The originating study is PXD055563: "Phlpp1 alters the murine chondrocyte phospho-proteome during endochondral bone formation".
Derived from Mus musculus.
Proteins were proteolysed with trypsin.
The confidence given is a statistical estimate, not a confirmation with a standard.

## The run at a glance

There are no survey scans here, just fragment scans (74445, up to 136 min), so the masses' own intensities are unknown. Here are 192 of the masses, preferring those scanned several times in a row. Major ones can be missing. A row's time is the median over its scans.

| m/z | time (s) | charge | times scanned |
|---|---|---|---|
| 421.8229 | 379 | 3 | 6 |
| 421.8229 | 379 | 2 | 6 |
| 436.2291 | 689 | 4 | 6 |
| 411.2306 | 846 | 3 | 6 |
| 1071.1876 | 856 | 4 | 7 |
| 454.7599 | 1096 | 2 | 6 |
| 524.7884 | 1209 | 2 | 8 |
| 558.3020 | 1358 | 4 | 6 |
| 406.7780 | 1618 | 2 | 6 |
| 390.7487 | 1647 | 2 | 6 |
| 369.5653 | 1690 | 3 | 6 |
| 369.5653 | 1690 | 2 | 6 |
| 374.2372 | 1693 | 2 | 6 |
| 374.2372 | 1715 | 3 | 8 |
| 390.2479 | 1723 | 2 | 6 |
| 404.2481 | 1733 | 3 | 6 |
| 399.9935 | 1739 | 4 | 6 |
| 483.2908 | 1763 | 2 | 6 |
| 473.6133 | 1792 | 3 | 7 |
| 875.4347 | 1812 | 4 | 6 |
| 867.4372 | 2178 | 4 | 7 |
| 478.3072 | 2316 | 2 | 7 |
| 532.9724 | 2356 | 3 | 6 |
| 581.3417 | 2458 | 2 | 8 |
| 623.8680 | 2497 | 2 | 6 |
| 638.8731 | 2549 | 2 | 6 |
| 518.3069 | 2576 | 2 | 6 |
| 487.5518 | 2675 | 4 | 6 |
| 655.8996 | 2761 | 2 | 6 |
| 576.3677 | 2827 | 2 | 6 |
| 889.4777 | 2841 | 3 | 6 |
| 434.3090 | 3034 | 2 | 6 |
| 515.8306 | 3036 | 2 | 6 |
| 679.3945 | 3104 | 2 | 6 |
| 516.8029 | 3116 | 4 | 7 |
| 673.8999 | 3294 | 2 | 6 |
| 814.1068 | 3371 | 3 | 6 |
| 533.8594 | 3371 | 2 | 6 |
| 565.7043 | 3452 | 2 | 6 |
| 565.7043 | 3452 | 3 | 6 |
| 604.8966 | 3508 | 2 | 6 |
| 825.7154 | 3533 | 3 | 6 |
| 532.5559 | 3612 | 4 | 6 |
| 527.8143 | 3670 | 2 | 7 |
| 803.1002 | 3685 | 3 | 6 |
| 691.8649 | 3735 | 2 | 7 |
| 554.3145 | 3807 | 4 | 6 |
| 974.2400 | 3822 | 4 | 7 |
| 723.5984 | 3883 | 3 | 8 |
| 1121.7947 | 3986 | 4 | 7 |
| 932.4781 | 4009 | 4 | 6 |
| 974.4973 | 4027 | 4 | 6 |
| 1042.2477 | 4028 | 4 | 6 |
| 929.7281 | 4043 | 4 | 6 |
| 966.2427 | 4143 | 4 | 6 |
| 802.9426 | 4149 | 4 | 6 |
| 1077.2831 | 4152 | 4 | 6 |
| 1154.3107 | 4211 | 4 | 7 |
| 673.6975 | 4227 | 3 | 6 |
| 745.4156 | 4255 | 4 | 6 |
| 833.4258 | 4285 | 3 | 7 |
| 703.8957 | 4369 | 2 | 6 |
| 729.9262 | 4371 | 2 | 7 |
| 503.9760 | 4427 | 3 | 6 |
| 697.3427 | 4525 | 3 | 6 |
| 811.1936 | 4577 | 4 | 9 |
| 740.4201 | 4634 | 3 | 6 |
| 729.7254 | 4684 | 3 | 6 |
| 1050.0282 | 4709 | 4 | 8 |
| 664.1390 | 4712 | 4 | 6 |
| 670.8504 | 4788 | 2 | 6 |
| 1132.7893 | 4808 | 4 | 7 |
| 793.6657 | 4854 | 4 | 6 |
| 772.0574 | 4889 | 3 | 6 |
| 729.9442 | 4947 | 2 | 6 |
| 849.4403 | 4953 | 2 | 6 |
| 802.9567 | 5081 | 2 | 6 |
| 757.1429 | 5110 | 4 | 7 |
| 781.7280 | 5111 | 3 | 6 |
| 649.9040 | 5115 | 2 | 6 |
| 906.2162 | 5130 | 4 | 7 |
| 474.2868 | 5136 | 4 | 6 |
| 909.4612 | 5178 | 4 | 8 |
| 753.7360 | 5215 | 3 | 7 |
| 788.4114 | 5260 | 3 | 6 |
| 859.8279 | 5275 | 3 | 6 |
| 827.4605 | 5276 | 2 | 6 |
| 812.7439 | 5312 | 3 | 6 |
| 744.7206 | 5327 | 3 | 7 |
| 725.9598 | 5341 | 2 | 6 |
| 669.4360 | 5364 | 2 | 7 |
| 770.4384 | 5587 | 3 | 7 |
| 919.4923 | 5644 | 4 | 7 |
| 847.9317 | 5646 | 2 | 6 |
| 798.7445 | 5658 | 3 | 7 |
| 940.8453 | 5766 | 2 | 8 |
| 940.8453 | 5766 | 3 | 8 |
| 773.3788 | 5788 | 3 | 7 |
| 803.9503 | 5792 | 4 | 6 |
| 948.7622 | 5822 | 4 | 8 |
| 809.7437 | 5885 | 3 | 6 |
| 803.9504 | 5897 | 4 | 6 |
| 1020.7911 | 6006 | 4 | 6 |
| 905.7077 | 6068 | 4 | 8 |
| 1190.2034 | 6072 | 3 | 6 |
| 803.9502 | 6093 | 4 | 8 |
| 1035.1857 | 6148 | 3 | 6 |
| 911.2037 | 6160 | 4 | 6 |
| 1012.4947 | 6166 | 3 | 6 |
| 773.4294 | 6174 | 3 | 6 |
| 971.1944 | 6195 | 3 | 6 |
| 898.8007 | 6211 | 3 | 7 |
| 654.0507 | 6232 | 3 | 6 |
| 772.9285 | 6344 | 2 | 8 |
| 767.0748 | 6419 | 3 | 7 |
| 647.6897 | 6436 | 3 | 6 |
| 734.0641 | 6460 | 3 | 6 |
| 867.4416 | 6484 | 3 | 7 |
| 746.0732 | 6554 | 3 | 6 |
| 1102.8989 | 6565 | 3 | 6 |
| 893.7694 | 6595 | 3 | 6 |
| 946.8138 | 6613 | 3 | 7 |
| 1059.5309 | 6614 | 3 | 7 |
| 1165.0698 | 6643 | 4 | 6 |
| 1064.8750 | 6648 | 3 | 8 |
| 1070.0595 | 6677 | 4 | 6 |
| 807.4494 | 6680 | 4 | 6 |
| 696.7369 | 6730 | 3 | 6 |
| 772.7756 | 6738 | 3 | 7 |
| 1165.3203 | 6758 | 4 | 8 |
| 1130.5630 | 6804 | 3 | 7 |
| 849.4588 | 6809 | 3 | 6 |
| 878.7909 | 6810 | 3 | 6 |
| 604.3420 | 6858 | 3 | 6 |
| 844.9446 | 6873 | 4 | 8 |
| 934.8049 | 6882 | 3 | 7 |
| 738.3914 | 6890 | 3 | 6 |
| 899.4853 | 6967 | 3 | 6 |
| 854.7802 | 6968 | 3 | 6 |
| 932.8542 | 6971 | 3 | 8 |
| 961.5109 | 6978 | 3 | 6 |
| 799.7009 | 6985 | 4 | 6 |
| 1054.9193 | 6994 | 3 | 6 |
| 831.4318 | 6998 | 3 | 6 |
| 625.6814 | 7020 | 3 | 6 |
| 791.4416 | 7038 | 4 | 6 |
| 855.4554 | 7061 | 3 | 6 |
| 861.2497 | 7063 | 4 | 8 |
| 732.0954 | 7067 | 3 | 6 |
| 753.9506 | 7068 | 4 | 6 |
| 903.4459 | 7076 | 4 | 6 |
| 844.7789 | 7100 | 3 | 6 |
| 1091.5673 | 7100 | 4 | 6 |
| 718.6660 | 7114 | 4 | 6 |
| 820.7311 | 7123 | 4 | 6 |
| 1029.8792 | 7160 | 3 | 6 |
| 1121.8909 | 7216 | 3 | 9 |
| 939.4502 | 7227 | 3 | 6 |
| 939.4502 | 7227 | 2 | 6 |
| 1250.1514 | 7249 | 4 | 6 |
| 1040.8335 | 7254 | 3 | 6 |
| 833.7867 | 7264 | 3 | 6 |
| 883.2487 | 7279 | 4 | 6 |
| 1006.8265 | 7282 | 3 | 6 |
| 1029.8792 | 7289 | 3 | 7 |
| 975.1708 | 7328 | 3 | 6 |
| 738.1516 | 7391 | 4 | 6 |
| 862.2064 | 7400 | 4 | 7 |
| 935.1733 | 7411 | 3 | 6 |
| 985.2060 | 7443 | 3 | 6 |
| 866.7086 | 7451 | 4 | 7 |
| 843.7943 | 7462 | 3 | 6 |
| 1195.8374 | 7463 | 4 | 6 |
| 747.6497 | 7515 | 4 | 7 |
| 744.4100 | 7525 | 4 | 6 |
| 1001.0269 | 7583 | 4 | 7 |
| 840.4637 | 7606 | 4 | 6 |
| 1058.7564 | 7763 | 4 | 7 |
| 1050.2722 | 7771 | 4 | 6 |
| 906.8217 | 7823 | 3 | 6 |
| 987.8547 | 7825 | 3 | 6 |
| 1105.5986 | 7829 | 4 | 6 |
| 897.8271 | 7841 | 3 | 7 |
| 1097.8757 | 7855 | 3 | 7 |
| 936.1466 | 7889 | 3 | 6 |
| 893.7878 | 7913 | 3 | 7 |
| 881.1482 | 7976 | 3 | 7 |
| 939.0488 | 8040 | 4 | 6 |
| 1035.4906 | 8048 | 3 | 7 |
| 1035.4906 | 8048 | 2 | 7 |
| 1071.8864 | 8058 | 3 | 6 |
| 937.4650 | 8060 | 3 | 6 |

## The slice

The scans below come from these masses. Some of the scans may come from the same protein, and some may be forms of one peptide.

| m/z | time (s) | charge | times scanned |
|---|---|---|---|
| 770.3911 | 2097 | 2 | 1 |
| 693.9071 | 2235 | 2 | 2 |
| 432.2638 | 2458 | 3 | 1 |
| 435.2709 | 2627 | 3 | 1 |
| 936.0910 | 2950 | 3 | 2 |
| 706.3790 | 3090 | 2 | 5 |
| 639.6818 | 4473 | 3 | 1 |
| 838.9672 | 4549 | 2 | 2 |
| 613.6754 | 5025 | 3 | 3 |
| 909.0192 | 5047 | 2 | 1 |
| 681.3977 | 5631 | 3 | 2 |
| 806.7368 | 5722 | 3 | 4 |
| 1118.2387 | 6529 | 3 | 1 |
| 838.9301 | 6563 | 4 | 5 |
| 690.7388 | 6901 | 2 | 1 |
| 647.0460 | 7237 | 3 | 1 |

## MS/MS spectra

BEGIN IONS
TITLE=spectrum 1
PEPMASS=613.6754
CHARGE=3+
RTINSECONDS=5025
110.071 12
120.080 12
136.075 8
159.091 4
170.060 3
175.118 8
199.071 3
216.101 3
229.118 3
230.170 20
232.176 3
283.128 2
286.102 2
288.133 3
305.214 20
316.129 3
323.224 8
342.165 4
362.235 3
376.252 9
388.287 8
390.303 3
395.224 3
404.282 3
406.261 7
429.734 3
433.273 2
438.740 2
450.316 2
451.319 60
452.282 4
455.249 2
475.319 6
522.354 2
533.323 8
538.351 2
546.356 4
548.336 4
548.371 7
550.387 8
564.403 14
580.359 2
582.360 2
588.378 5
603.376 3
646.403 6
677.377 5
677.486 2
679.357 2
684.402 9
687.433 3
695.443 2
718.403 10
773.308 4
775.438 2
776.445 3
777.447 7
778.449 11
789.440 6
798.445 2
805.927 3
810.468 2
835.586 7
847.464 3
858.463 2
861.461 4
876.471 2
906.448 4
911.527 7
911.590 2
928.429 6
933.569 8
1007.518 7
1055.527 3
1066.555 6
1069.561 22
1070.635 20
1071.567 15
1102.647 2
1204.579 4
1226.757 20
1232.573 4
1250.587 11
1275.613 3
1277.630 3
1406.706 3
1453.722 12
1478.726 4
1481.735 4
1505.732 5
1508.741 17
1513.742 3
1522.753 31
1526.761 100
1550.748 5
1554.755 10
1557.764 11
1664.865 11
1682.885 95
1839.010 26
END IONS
Peptide: [TMTpro]-TAAENDFVTLK[TMTpro], carrying a sodium ion in place of a proton (+21.982 Da) at an undetermined site (about even)
Source protein: Keratin, type II cytoskeletal 2 epidermal (KRT2, P35908, Homo sapiens) (or a close relative), a common contaminant, if the peptide is right
Peak assignments:
ion	m/z
Imm-F	120.080
cleaved tag	305.214
b1	406.261
y1	451.319
b3	548.336
y2	564.403
b4	677.377
y5	911.590
b6	928.429
b9	1275.613
precursor	1839.010

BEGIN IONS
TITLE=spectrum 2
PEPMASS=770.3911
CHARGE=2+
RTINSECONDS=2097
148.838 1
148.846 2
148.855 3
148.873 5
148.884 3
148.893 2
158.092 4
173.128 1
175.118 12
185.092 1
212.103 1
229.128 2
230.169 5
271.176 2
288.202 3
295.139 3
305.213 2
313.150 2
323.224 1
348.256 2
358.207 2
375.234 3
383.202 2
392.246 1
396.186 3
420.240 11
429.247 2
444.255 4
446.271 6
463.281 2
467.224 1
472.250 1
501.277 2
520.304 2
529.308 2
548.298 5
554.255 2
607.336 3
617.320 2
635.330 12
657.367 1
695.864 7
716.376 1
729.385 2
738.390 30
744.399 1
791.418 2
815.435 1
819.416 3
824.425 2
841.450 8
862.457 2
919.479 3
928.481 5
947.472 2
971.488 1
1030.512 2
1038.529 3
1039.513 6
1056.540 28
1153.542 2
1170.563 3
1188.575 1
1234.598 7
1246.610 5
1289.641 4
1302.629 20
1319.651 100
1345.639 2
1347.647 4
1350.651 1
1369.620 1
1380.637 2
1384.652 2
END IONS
Peptide: [TMTpro]-DQSPSQM[Oxidation]ASLR (almost certain)
Source protein: Heme oxygenase 1 (Hmox1, P14901)
Peak assignments:
ion	m/z
y1-NH3	158.092
y1	175.118
y2-NH3	271.176
y2	288.202
internal QSP-H2O	295.139
cleaved tag	305.213
internal QSP	313.150
y3-NH3	358.207
y3	375.234
a1	392.246
y7-NH3++	396.186
b1	420.240
y4-NH3	429.247
y4	446.271
a2	520.304
y5-CH4SO	529.308
b2	548.298
a3	607.336
b3-H2O	617.320
b3	635.330
y6-CH4SO	657.367
precursor-CH4SO++	738.390
y7-CH4SO	744.399
a5	791.418
b5	819.416
y8-CH4SO	841.450
a6	919.479
y9-CH4SO	928.481
b6	947.472
b7-CH4SO	1030.512
y10-CH4SO	1056.540
b9-CH4SO	1188.575
b10-H2O	1347.647

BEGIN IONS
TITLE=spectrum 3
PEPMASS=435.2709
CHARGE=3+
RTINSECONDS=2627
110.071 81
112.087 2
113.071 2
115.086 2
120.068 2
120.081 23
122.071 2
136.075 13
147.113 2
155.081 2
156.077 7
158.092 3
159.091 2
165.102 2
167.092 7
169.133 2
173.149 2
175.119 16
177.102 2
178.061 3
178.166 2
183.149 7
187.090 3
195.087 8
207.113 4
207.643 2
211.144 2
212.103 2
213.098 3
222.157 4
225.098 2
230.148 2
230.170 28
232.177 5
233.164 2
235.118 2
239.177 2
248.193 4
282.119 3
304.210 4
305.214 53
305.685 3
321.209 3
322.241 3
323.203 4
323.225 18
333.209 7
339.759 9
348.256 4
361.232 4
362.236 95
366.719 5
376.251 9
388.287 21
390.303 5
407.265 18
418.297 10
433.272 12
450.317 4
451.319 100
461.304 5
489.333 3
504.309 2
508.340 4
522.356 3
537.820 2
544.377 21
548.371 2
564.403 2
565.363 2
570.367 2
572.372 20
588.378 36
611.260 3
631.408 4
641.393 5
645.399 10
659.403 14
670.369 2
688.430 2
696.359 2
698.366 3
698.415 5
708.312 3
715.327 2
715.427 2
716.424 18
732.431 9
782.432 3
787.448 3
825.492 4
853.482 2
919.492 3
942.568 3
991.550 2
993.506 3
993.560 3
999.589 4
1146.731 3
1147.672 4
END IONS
Peptide: [TMTpro]-GPLSGHK[TMTpro] (almost certain)
Source protein: Elongation factor G, mitochondrial (Gfm1, Q8K0D5)
Peak assignments:
ion	m/z
Imm-H	110.071
internal GH-CO	167.092
internal PL-CO	183.149
internal GH	195.087
internal PL	211.144
internal SGH	282.119
cleaved tag	305.214
y3++	323.203
b1	362.236
y4++	366.719
y1	451.319
a3	544.377
y2-H2O	570.367
b3	572.372
y2	588.378
a4	631.408
b4-H2O	641.393
y3	645.399
b4	659.403
a5	688.430
b5-H2O	698.415
b5	716.424
y4	732.431
a6	825.492
b6	853.482
y6	942.568

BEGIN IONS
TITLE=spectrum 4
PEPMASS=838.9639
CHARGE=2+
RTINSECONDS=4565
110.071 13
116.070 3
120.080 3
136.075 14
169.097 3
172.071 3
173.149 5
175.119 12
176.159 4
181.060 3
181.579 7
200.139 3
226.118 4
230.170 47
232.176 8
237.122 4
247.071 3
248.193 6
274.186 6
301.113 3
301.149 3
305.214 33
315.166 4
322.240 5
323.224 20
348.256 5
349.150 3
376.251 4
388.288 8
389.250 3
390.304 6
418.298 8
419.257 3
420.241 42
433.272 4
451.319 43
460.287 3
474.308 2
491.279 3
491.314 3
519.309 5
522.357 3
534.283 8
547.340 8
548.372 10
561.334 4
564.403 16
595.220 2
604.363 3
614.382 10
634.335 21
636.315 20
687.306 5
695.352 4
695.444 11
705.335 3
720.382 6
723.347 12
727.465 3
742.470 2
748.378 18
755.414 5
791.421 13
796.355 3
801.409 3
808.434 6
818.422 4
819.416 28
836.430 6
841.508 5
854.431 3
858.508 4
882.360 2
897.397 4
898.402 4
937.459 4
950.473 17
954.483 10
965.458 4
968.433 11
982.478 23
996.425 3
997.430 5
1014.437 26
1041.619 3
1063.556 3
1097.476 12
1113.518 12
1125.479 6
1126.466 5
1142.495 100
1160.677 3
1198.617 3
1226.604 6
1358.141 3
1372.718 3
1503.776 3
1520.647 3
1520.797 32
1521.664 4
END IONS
Peptide: [TMTpro]-DVDNAYMIK[TMTpro] (almost certain)
Source protein: Keratin, type II cytoskeletal 2 epidermal (KRT2, P35908, Homo sapiens) (or a close relative), a common contaminant
Peak assignments:
ion	m/z
Imm-Y	136.075
internal DNA	301.113
cleaved tag	305.214
internal NAY	349.150
b1	420.241
y1	451.319
a2	491.314
b2	519.309
y2	564.403
b3	634.335
y3	695.444
a4	720.382
b4	748.378
a5	791.421
b5-H2O	801.409
b5	819.416
y4	858.508
a6	954.483
b6-NH3	965.458
b6	982.478
b7	1113.518
b8	1226.604
Likely co-fragmented peptide: [TMTpro]-DTDSINLYK[TMTpro], charge 2, m/z 838.97; its peaks: y2 614.382, b3 636.315, b4 723.347, y3 727.465, b5 836.430, y4 841.508, b6 950.473, y6 1041.619, b7 1063.556

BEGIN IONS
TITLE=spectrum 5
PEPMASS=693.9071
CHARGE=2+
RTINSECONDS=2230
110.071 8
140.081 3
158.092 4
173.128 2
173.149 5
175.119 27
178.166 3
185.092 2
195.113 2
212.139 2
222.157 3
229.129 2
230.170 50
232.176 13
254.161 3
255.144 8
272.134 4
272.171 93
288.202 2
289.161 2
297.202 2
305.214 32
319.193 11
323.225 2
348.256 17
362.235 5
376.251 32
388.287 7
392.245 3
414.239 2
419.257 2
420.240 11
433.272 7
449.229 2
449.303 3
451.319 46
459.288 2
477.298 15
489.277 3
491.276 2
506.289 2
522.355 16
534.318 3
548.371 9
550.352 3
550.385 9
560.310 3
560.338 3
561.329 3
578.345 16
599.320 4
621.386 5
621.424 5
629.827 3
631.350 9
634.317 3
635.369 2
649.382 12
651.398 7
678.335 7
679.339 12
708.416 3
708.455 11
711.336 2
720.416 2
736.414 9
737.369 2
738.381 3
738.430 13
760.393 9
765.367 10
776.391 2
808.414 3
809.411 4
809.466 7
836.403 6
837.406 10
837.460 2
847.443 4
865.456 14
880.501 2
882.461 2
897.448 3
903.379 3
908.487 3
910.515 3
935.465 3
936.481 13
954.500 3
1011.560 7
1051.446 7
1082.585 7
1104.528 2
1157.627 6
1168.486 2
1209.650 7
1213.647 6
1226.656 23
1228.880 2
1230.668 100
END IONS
Peptide: [TMTpro]-AM[Oxidation]RGEAK[TMTpro] (about even)
Source protein: Paired amphipathic helix protein Sin3b (Sin3b, Q62141), if the peptide is right
Peak assignments:
ion	m/z
cleaved tag	305.214
a1	348.256
b1	376.251
y1	451.319
b2-CH4SO	459.288
y6++	506.289
y2	522.355
y3	651.398
y4	708.416
b4	736.414
a5	837.460
b5-H2O	847.443
b5	865.456
a6	908.487
b6	936.481
y6	1011.560

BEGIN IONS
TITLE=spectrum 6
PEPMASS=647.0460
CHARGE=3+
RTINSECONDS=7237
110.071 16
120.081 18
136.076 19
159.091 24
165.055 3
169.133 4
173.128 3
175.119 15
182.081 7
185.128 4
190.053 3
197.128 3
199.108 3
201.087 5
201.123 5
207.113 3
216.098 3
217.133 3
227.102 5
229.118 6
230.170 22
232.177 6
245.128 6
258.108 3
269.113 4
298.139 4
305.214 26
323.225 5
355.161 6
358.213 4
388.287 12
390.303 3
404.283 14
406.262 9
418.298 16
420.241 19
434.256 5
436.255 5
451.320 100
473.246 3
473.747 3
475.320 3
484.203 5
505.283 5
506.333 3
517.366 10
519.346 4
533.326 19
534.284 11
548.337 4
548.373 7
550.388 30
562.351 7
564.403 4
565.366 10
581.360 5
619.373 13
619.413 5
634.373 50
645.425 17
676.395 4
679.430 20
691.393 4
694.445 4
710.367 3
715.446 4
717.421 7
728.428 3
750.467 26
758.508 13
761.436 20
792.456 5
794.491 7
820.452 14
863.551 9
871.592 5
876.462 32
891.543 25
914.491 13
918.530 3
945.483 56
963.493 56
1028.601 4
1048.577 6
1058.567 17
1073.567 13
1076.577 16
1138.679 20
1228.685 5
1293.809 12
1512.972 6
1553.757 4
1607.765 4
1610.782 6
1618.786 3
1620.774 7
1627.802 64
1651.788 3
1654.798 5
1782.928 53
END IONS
Peptide: [TMTpro]-N[Deamidated]LDLDSIIAEVK[TMTpro] (almost certain)
Source protein: Keratin, type II cytoskeletal 2 epidermal (KRT2, P35908, Homo sapiens) (or a close relative), a common contaminant
Peak assignments:
ion	m/z
cleaved tag	305.214
b1	420.241
y1	451.320
b2	533.326
y2	550.388
y3	679.430
y4	750.467
b4	761.436
y5	863.551
b5	876.462
b6-H2O	945.483
b6	963.493
a7	1048.577
b7-H2O	1058.567
b7	1076.577

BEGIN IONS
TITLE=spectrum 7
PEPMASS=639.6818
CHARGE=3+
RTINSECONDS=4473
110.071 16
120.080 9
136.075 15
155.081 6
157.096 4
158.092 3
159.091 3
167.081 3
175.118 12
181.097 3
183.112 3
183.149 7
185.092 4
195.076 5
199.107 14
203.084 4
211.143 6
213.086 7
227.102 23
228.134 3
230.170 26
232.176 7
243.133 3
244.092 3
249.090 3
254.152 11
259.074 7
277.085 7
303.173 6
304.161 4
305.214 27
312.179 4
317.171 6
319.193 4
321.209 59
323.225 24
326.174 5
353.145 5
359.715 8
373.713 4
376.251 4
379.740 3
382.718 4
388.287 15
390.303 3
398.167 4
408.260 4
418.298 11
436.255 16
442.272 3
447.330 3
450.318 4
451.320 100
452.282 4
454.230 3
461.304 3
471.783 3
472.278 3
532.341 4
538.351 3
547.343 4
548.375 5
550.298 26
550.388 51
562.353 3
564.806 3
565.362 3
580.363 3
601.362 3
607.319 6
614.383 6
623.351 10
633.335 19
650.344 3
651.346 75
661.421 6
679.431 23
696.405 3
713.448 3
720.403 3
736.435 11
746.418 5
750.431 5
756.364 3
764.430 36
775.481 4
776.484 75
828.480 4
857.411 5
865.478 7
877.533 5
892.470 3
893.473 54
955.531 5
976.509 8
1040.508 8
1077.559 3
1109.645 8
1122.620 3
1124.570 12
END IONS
Peptide: [TMTpro]-MNTLEM[Oxidation]TPEVK[TMTpro] (almost certain)
Source protein: Heme oxygenase 1 (Hmox1, P14901)
Peak assignments:
ion	m/z
internal TP-H2O	181.097
internal TP	199.107
internal PE	227.102
internal LE	243.133
internal M[Oxidation]T	249.090
internal EM[Oxidation]-H2O	259.074
internal EM[Oxidation]	277.085
cleaved tag	305.214
y4-H2O++	379.740
a1	408.260
b1	436.255
y1	451.320
b2	550.298
y2	550.388
a3	623.351
b3-H2O	633.335
b3	651.346
y3-H2O	661.421
y3	679.431
a4	736.435
b4-H2O	746.418
b4	764.430
y4	776.484
a5	865.478
y5	877.533
b5	893.473
b6-CH4SO	976.509
b6	1040.508
b7-CH4SO	1077.559

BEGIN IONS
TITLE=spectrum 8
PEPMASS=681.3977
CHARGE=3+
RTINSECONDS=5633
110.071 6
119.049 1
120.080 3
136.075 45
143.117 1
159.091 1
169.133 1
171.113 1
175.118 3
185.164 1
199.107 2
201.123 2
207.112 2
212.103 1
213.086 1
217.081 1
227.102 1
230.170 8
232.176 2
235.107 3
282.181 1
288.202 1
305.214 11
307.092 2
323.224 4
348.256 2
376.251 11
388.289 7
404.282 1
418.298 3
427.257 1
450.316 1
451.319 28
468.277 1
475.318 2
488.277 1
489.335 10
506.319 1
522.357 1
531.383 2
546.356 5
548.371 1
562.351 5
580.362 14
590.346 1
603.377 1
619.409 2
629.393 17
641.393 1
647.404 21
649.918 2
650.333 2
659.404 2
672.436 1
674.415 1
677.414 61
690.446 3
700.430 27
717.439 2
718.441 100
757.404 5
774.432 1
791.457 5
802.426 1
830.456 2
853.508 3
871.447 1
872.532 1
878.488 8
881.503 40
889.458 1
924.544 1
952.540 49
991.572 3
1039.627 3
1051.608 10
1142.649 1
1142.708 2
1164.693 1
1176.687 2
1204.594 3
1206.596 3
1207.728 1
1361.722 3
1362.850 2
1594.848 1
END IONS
Peptide: [TMTpro]-AIGTAYAVLSNPEK[TMTpro] (almost certain)
Source protein: DnaJ homolog subfamily B member 12 (Dnajb12, Q9QYI4)
Peak assignments:
ion	m/z
Imm-Y	136.075
internal IG-CO	143.117
internal IG	171.113
internal PE-CO	199.107
internal LS	201.123
internal AY-CO	207.112
internal NP	212.103
internal PE	227.102
internal AY	235.107
cleaved tag	305.214
a1	348.256
b1	376.251
y1	451.319
b2	489.335
b3	546.356
y2-H2O	562.351
y2	580.362
a4	619.409
b4-H2O	629.393
b4	647.404
y3-H2O	659.404
y3	677.414
a5	690.446
b5-H2O	700.430
b5	718.441
y4-NH3	774.432
y4	791.457
a6	853.508
y5	878.488
b6	881.503
a7	924.544
b7	952.540
y6	991.572
b8	1051.608
b9	1164.693

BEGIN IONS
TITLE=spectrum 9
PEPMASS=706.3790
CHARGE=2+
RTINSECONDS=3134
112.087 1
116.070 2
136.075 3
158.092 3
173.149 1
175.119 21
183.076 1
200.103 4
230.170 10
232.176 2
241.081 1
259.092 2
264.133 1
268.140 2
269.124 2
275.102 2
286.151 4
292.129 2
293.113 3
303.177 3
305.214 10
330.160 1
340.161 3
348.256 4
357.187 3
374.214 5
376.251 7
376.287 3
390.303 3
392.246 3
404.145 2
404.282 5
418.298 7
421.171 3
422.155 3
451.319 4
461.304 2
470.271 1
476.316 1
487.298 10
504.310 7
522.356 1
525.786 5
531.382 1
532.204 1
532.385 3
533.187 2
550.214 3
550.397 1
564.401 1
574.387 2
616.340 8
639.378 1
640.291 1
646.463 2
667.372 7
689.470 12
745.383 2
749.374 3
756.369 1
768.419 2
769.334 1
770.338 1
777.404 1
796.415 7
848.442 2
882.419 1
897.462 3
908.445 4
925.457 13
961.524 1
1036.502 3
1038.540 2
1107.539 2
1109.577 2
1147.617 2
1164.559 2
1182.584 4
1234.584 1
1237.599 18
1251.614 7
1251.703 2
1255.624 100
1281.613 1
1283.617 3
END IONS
Peptide: [TMTpro]-AQYEEIAQR (almost certain)
Source protein: Keratin, type II cytoskeletal 2 epidermal (KRT2, P35908, Homo sapiens) (or a close relative), a common contaminant
Peak assignments:
ion	m/z
Imm-R-NH3	112.087
Imm-Y	136.075
y1-NH3	158.092
y1	175.119
y2-NH3	286.151
y2	303.177
cleaved tag	305.214
a1	348.256
y3-NH3	357.187
y3	374.214
b1	376.251
internal YEE-H2O	404.145
internal QYE	421.171
internal YEE	422.155
y4-NH3	470.271
a2	476.316
y4	487.298
b2	504.310
internal QYEE	550.214
y5	616.340
a3	639.378
b3	667.372
y6	745.383
a4	768.419
b4	796.415
a5	897.462
y7	908.445
b5	925.457
y8	1036.502
b6	1038.540
b7	1109.577

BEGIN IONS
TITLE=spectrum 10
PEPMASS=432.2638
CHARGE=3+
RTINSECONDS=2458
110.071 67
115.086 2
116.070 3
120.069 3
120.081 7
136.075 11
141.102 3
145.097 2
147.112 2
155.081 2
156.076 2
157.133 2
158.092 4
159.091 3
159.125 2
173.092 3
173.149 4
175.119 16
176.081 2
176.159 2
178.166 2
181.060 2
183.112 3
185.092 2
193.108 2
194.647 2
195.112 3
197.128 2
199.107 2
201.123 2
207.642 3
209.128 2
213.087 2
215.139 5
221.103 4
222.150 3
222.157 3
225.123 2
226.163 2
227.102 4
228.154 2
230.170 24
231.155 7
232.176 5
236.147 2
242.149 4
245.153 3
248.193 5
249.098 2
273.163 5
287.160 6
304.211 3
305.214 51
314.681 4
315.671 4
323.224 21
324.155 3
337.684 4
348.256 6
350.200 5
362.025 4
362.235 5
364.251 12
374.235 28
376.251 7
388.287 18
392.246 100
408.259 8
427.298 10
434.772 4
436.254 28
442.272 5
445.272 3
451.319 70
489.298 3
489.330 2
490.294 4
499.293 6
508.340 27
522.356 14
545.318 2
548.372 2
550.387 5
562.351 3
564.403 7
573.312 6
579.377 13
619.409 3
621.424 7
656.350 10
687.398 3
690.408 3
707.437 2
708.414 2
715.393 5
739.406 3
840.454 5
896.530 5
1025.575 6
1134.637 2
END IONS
Peptide: [TMTpro]-SPPEAGK[TMTpro] with an M+1 precursor (highly likely)
Source protein: Protein GPR107 (Gpr107, Q8BUV8)
Peak assignments:
ion	m/z
y1++	226.163
cleaved tag	305.214
internal PPE	324.155
a1	364.251
b1	392.246
y1	451.319
b2	489.298
y2	508.340
y3-NH3	562.351
y3	579.377
a4	687.398
y4-H2O	690.408
y4	708.414
b4	715.393

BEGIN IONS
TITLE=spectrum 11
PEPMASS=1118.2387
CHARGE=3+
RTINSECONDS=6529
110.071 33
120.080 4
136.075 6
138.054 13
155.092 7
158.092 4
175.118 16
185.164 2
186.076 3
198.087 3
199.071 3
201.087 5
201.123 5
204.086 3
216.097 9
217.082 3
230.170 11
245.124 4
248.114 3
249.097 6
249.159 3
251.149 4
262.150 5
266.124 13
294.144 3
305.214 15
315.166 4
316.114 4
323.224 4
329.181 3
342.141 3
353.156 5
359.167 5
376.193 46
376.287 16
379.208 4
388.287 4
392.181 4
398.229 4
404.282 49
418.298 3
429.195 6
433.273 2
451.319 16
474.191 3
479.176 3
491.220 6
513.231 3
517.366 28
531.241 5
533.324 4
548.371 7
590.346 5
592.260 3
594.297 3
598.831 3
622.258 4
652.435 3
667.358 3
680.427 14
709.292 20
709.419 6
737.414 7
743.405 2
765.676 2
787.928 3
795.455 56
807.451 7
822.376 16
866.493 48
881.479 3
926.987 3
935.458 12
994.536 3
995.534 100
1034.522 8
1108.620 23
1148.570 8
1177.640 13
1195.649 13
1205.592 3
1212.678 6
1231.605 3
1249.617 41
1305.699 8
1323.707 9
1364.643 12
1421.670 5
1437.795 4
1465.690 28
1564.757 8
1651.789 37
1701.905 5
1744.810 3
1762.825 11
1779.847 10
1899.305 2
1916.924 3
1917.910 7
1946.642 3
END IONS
Peptide: [TMTpro]-VLYDAEISQIHQSVTDTNVILSMDNSR (almost certain)
Source protein: Keratin, type II cytoskeletal 2 epidermal (KRT2, P35908, Homo sapiens) (or a close relative), a common contaminant
Peak assignments:
ion	m/z
Imm-H	110.071
Imm-Y	136.075
y1-NH3	158.092
y1	175.118
internal SQ-H2O	198.087
internal TD-H2O	199.071
internal AE	201.087
internal IS	201.123
internal SQ	216.097
internal TD	217.082
y2-NH3	245.124
internal IH	251.149
y2	262.150
internal HQ	266.124
cleaved tag	305.214
internal QSV	315.166
internal DAE	316.114
internal ISQ	329.181
internal HQS	353.156
y3-NH3	359.167
y3	376.193
a1	376.287
internal QIH	379.208
internal LYD	392.181
b1	404.282
internal DAEI	429.195
y4-NH3	474.191
internal YDAE	479.176
y4	491.220
b2	517.366
y5	622.258
a3	652.435
b3	680.427
y6	709.292
b4	795.455
y7	822.376
b5	866.493
y8	935.458
b6	995.534
y9	1034.522
b7	1108.620
y10	1148.570
b8-H2O	1177.640
b8	1195.649
y11-H2O	1231.605
y11	1249.617
b9-H2O	1305.699
b9	1323.707
y12	1364.643
y13	1465.690
y14	1564.757
y15	1651.789
b12	1701.905
y16-NH3	1762.825
y16	1779.847

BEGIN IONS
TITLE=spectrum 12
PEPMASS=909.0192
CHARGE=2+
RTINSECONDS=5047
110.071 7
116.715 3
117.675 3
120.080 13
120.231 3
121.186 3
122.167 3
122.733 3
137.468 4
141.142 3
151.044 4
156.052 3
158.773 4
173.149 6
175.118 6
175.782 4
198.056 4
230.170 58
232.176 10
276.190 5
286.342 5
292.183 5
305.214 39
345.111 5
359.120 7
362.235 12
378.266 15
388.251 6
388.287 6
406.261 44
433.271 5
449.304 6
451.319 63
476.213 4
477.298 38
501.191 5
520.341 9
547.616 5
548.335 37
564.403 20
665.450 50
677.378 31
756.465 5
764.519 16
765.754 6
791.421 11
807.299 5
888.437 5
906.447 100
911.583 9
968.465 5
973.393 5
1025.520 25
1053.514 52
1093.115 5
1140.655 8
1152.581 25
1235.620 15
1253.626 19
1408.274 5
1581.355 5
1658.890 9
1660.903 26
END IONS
Peptide: [TMTpro]-TAAENDFVTLK[TMTpro] (almost certain)
Source protein: Keratin, type II cytoskeletal 2 epidermal (KRT2, P35908, Homo sapiens) (or a close relative), a common contaminant
Peak assignments:
ion	m/z
Imm-F	120.080
cleaved tag	305.214
internal END	359.120
a1	378.266
b1	406.261
a2	449.304
y1	451.319
internal NDFV	476.213
b2	477.298
a3	520.341
b3	548.335
y2	564.403
y3	665.450
b4	677.378
y4	764.519
b5	791.421
b6-H2O	888.437
b6	906.447
y5	911.583
a7	1025.520
b7	1053.514
y7	1140.655
b8	1152.581
b9-H2O	1235.620
b9	1253.626

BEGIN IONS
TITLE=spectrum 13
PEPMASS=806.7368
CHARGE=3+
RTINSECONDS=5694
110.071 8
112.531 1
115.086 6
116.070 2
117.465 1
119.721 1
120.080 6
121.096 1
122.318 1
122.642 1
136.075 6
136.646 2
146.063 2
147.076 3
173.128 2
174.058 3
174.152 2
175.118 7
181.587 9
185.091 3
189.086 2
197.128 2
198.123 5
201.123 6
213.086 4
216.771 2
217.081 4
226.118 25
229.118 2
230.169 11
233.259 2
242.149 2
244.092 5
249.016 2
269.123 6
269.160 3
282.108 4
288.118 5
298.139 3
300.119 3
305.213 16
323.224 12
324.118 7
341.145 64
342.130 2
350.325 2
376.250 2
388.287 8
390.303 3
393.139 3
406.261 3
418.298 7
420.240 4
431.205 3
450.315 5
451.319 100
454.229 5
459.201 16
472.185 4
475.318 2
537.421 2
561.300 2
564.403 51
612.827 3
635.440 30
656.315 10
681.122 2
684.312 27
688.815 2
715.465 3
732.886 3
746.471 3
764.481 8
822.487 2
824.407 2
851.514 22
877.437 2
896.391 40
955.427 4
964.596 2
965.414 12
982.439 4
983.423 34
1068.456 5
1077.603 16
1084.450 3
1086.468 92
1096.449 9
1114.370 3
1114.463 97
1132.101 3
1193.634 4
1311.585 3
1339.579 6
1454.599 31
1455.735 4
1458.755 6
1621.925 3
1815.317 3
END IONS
Peptide: [Acetyl]-MERPQPDSMPQDLSEALK[TMTpro] (almost certain)
Source protein: Heme oxygenase 1 (Hmox1, P14901)
Peak assignments:
ion	m/z
a1	146.063
internal LS-CO	173.128
b1	174.058
internal PD-CO	185.091
internal SE-CO	189.086
internal PQ-CO	198.123
internal LS	201.123
internal PD	213.086
internal SE	217.081
internal PQ	226.118
internal DL	229.118
internal QD	244.092
internal PDS-H2O	282.108
internal SEA	288.118
internal PDS	300.119
cleaved tag	305.213
internal QPD	341.145
a3	431.205
y1	451.319
internal PQDL	454.229
b3	459.201
internal MPQD	472.185
y2	564.403
y3	635.440
a5	656.315
b5	684.312
y4-H2O	746.471
y4	764.481
y5	851.514
b7	896.391
a8	955.427
y6	964.596
b8-H2O	965.414
b8	983.423
a9	1086.468
b9-H2O	1096.449
b9	1114.463
a11	1311.585
b11	1339.579
b12	1454.599

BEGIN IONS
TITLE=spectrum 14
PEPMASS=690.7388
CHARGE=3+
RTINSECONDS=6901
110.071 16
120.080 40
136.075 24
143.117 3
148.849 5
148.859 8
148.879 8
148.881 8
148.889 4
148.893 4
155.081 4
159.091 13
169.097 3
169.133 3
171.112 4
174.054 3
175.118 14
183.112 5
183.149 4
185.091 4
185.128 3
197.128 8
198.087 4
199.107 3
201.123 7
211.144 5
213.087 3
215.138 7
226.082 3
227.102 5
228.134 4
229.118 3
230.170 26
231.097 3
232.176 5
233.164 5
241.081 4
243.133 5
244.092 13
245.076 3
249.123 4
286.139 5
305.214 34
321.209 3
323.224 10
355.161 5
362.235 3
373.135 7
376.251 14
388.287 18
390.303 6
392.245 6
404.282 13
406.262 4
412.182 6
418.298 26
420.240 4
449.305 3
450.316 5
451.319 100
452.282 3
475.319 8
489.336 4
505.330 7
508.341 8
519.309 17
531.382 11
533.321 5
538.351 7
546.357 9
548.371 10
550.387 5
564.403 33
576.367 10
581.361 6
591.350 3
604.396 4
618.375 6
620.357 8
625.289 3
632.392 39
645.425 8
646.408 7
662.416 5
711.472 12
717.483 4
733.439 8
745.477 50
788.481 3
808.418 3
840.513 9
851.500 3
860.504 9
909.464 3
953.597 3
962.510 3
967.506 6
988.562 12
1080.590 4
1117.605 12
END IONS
Peptide: [TMTpro]-VDLLN[Deamidated]QEIEFLK[TMTpro] (almost certain)
Source protein: Keratin, type II cytoskeletal 2 epidermal (KRT2, P35908, Homo sapiens) (or a close relative), a common contaminant
Peak assignments:
ion	m/z
Imm-F	120.080
cleaved tag	305.214
internal N[Deamidated]QE	373.135
b1	404.282
y1	451.319
b2	519.309
y2	564.403
a3	604.396
b3	632.392
y3	711.472
a4	717.483
b4	745.477
y4	840.513
b5	860.504
y5	953.597
b6	988.562
b7	1117.605

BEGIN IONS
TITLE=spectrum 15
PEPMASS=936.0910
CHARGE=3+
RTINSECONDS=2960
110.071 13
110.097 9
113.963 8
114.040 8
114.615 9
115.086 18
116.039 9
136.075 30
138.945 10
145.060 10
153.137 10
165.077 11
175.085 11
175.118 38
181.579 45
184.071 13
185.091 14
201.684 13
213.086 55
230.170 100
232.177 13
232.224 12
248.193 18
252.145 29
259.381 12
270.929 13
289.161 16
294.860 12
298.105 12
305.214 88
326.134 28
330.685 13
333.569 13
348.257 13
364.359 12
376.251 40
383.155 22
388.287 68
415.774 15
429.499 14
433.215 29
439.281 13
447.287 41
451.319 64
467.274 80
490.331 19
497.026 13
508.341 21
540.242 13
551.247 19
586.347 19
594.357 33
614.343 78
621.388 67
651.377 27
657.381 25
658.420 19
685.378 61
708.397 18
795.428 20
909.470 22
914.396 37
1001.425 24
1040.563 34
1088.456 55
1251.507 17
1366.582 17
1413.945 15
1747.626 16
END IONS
Peptide: [TMTpro]-AAFGGSGGRGSSSGGGYSSGSSSYGSGGR with an M+1 precursor (highly likely)
Source protein: Keratin, type II cytoskeletal 2 epidermal (KRT2, P35908, Homo sapiens) (or a close relative), a common contaminant
Peak assignments:
ion	m/z
Imm-Y	136.075
y1	175.118
y3	289.161
cleaved tag	305.214
a1	348.257
b1	376.251
y5	433.215
b2	447.287
b3	594.357
b4	651.377
b5	708.397
b6	795.428
b8	909.470
y10	914.396
y11	1001.425
y12	1088.456
y13	1251.507

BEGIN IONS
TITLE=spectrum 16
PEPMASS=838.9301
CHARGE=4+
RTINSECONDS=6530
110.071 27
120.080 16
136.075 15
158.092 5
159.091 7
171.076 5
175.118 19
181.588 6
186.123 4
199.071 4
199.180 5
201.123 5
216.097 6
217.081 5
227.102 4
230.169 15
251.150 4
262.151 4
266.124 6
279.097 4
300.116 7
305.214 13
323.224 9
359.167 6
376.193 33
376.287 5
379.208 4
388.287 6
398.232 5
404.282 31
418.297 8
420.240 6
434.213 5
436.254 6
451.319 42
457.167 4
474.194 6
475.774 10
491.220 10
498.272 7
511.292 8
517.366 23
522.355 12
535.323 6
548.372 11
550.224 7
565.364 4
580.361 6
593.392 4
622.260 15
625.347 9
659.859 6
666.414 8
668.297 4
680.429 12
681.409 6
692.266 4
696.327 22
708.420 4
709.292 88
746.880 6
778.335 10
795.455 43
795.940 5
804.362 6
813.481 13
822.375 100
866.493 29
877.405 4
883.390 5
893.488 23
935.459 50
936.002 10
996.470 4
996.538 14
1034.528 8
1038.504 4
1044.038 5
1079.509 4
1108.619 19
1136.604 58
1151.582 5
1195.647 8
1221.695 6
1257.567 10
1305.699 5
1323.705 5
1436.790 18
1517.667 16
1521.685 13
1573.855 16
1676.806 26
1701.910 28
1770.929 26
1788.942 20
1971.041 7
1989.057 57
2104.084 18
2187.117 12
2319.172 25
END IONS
The same neutral mass as scan 11, in a different charge state and at about the same time. The peaks in common include scan 11's y2, y3, y4, y5, y6, y7, y8 and y9.
Peptide: [TMTpro]-VLYDAEISQIHQSVTDTNVILSMDNSR (almost certain)
Source protein: Keratin, type II cytoskeletal 2 epidermal (KRT2, P35908, Homo sapiens) (or a close relative), a common contaminant
Peak assignments:
ion	m/z
Imm-H	110.071
Imm-Y	136.075
y1-NH3	158.092
y1	175.118
internal TD-H2O	199.071
internal IS	201.123
internal SQ	216.097
internal TD	217.081
internal IH	251.150
y2	262.151
internal HQ	266.124
internal YD	279.097
cleaved tag	305.214
y3-NH3	359.167
y3	376.193
a1	376.287
internal QIH	379.208
b1	404.282
y4-NH3	474.194
y4	491.220
b2	517.366
y5	622.260
b3	680.429
y6-NH3	692.266
y6	709.292
b4	795.455
y7-H2O	804.362
y7	822.375
b5	866.493
y8	935.459
b14-NH3++	936.002
y9	1034.528
b16-NH3++	1044.038
b7	1108.619
b18-NH3++	1151.582
b8	1195.647
b9-H2O	1305.699
b9	1323.705
b10	1436.790
b11	1573.855
b12	1701.910
b13-H2O	1770.929
b13	1788.942
b15-H2O	1971.041
b15	1989.057
b16	2104.084
b17-H2O	2187.117
b18	2319.172
Likely co-fragmented peptide: [TMTpro]-LFTFHADIC[Carbamidomethyl]TLPDTEK[TMTpro], charge 3, m/z 839.45; its peaks: y1 451.319, b2 565.364, y2 580.361, b3 666.414, y3 681.409, b4 813.481, y5 893.488, b7 1136.604

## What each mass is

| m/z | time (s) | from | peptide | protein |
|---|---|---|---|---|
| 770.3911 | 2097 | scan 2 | [TMTpro]-DQSPSQM[Oxidation]ASLR | Hmox1 |
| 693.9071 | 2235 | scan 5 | [TMTpro]-AM[Oxidation]RGEAK[TMTpro] (only a guess) | Sin3b, if the peptide is right |
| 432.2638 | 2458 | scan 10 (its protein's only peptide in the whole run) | [TMTpro]-SPPEAGK[TMTpro] with an M+1 precursor | Gpr107 (rests on one peptide) |
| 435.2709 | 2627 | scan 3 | [TMTpro]-GPLSGHK[TMTpro] | Gfm1 |
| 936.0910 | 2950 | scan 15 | [TMTpro]-AAFGGSGGRGSSSGGGYSSGSSSYGSGGR with an M+1 precursor | KRT2 of Homo sapiens (or a close relative), a contaminant |
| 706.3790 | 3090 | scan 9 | [TMTpro]-AQYEEIAQR | KRT2 of Homo sapiens (or a close relative), a contaminant |
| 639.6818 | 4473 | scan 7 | [TMTpro]-MNTLEM[Oxidation]TPEVK[TMTpro] | Hmox1 |
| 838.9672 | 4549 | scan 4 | [TMTpro]-DVDNAYMIK[TMTpro] | KRT2 of Homo sapiens (or a close relative), a contaminant |
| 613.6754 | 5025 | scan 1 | [TMTpro]-TAAENDFVTLK[TMTpro] with a sodium ion in place of a proton (+21.982 Da) (unlocalised) (only a guess) | KRT2 of Homo sapiens (or a close relative), a contaminant, if the peptide is right |
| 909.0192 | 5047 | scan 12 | [TMTpro]-TAAENDFVTLK[TMTpro] | KRT2 of Homo sapiens (or a close relative), a contaminant |
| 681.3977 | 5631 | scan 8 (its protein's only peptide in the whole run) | [TMTpro]-AIGTAYAVLSNPEK[TMTpro] | Dnajb12 (rests on one peptide) |
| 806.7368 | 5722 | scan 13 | [Acetyl]-MERPQPDSMPQDLSEALK[TMTpro] | Hmox1 |
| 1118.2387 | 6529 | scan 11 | [TMTpro]-VLYDAEISQIHQSVTDTNVILSMDNSR | KRT2 of Homo sapiens (or a close relative), a contaminant |
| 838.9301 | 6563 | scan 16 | [TMTpro]-VLYDAEISQIHQSVTDTNVILSMDNSR | KRT2 of Homo sapiens (or a close relative), a contaminant |
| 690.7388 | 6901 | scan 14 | [TMTpro]-VDLLN[Deamidated]QEIEFLK[TMTpro] | KRT2 of Homo sapiens (or a close relative), a contaminant |
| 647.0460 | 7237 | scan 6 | [TMTpro]-N[Deamidated]LDLDSIIAEVK[TMTpro] | KRT2 of Homo sapiens (or a close relative), a contaminant |

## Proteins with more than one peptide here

- Scans 2, 7 and 13: 3 peptides of Heme oxygenase 1 (Hmox1, P14901). These scans cover residues 1-18, 186-196 and 227-237 of its 289 residues.
- Scans 4, 6, 9, 11, 12, 14, 15 and 16: 7 peptides of Keratin, type II cytoskeletal 2 epidermal (KRT2, P35908, Homo sapiens), a common contaminant. These scans cover residues 276-286, 288-296, 303-362 and 516-544 of its 639 residues. Scan 1 may belong here too.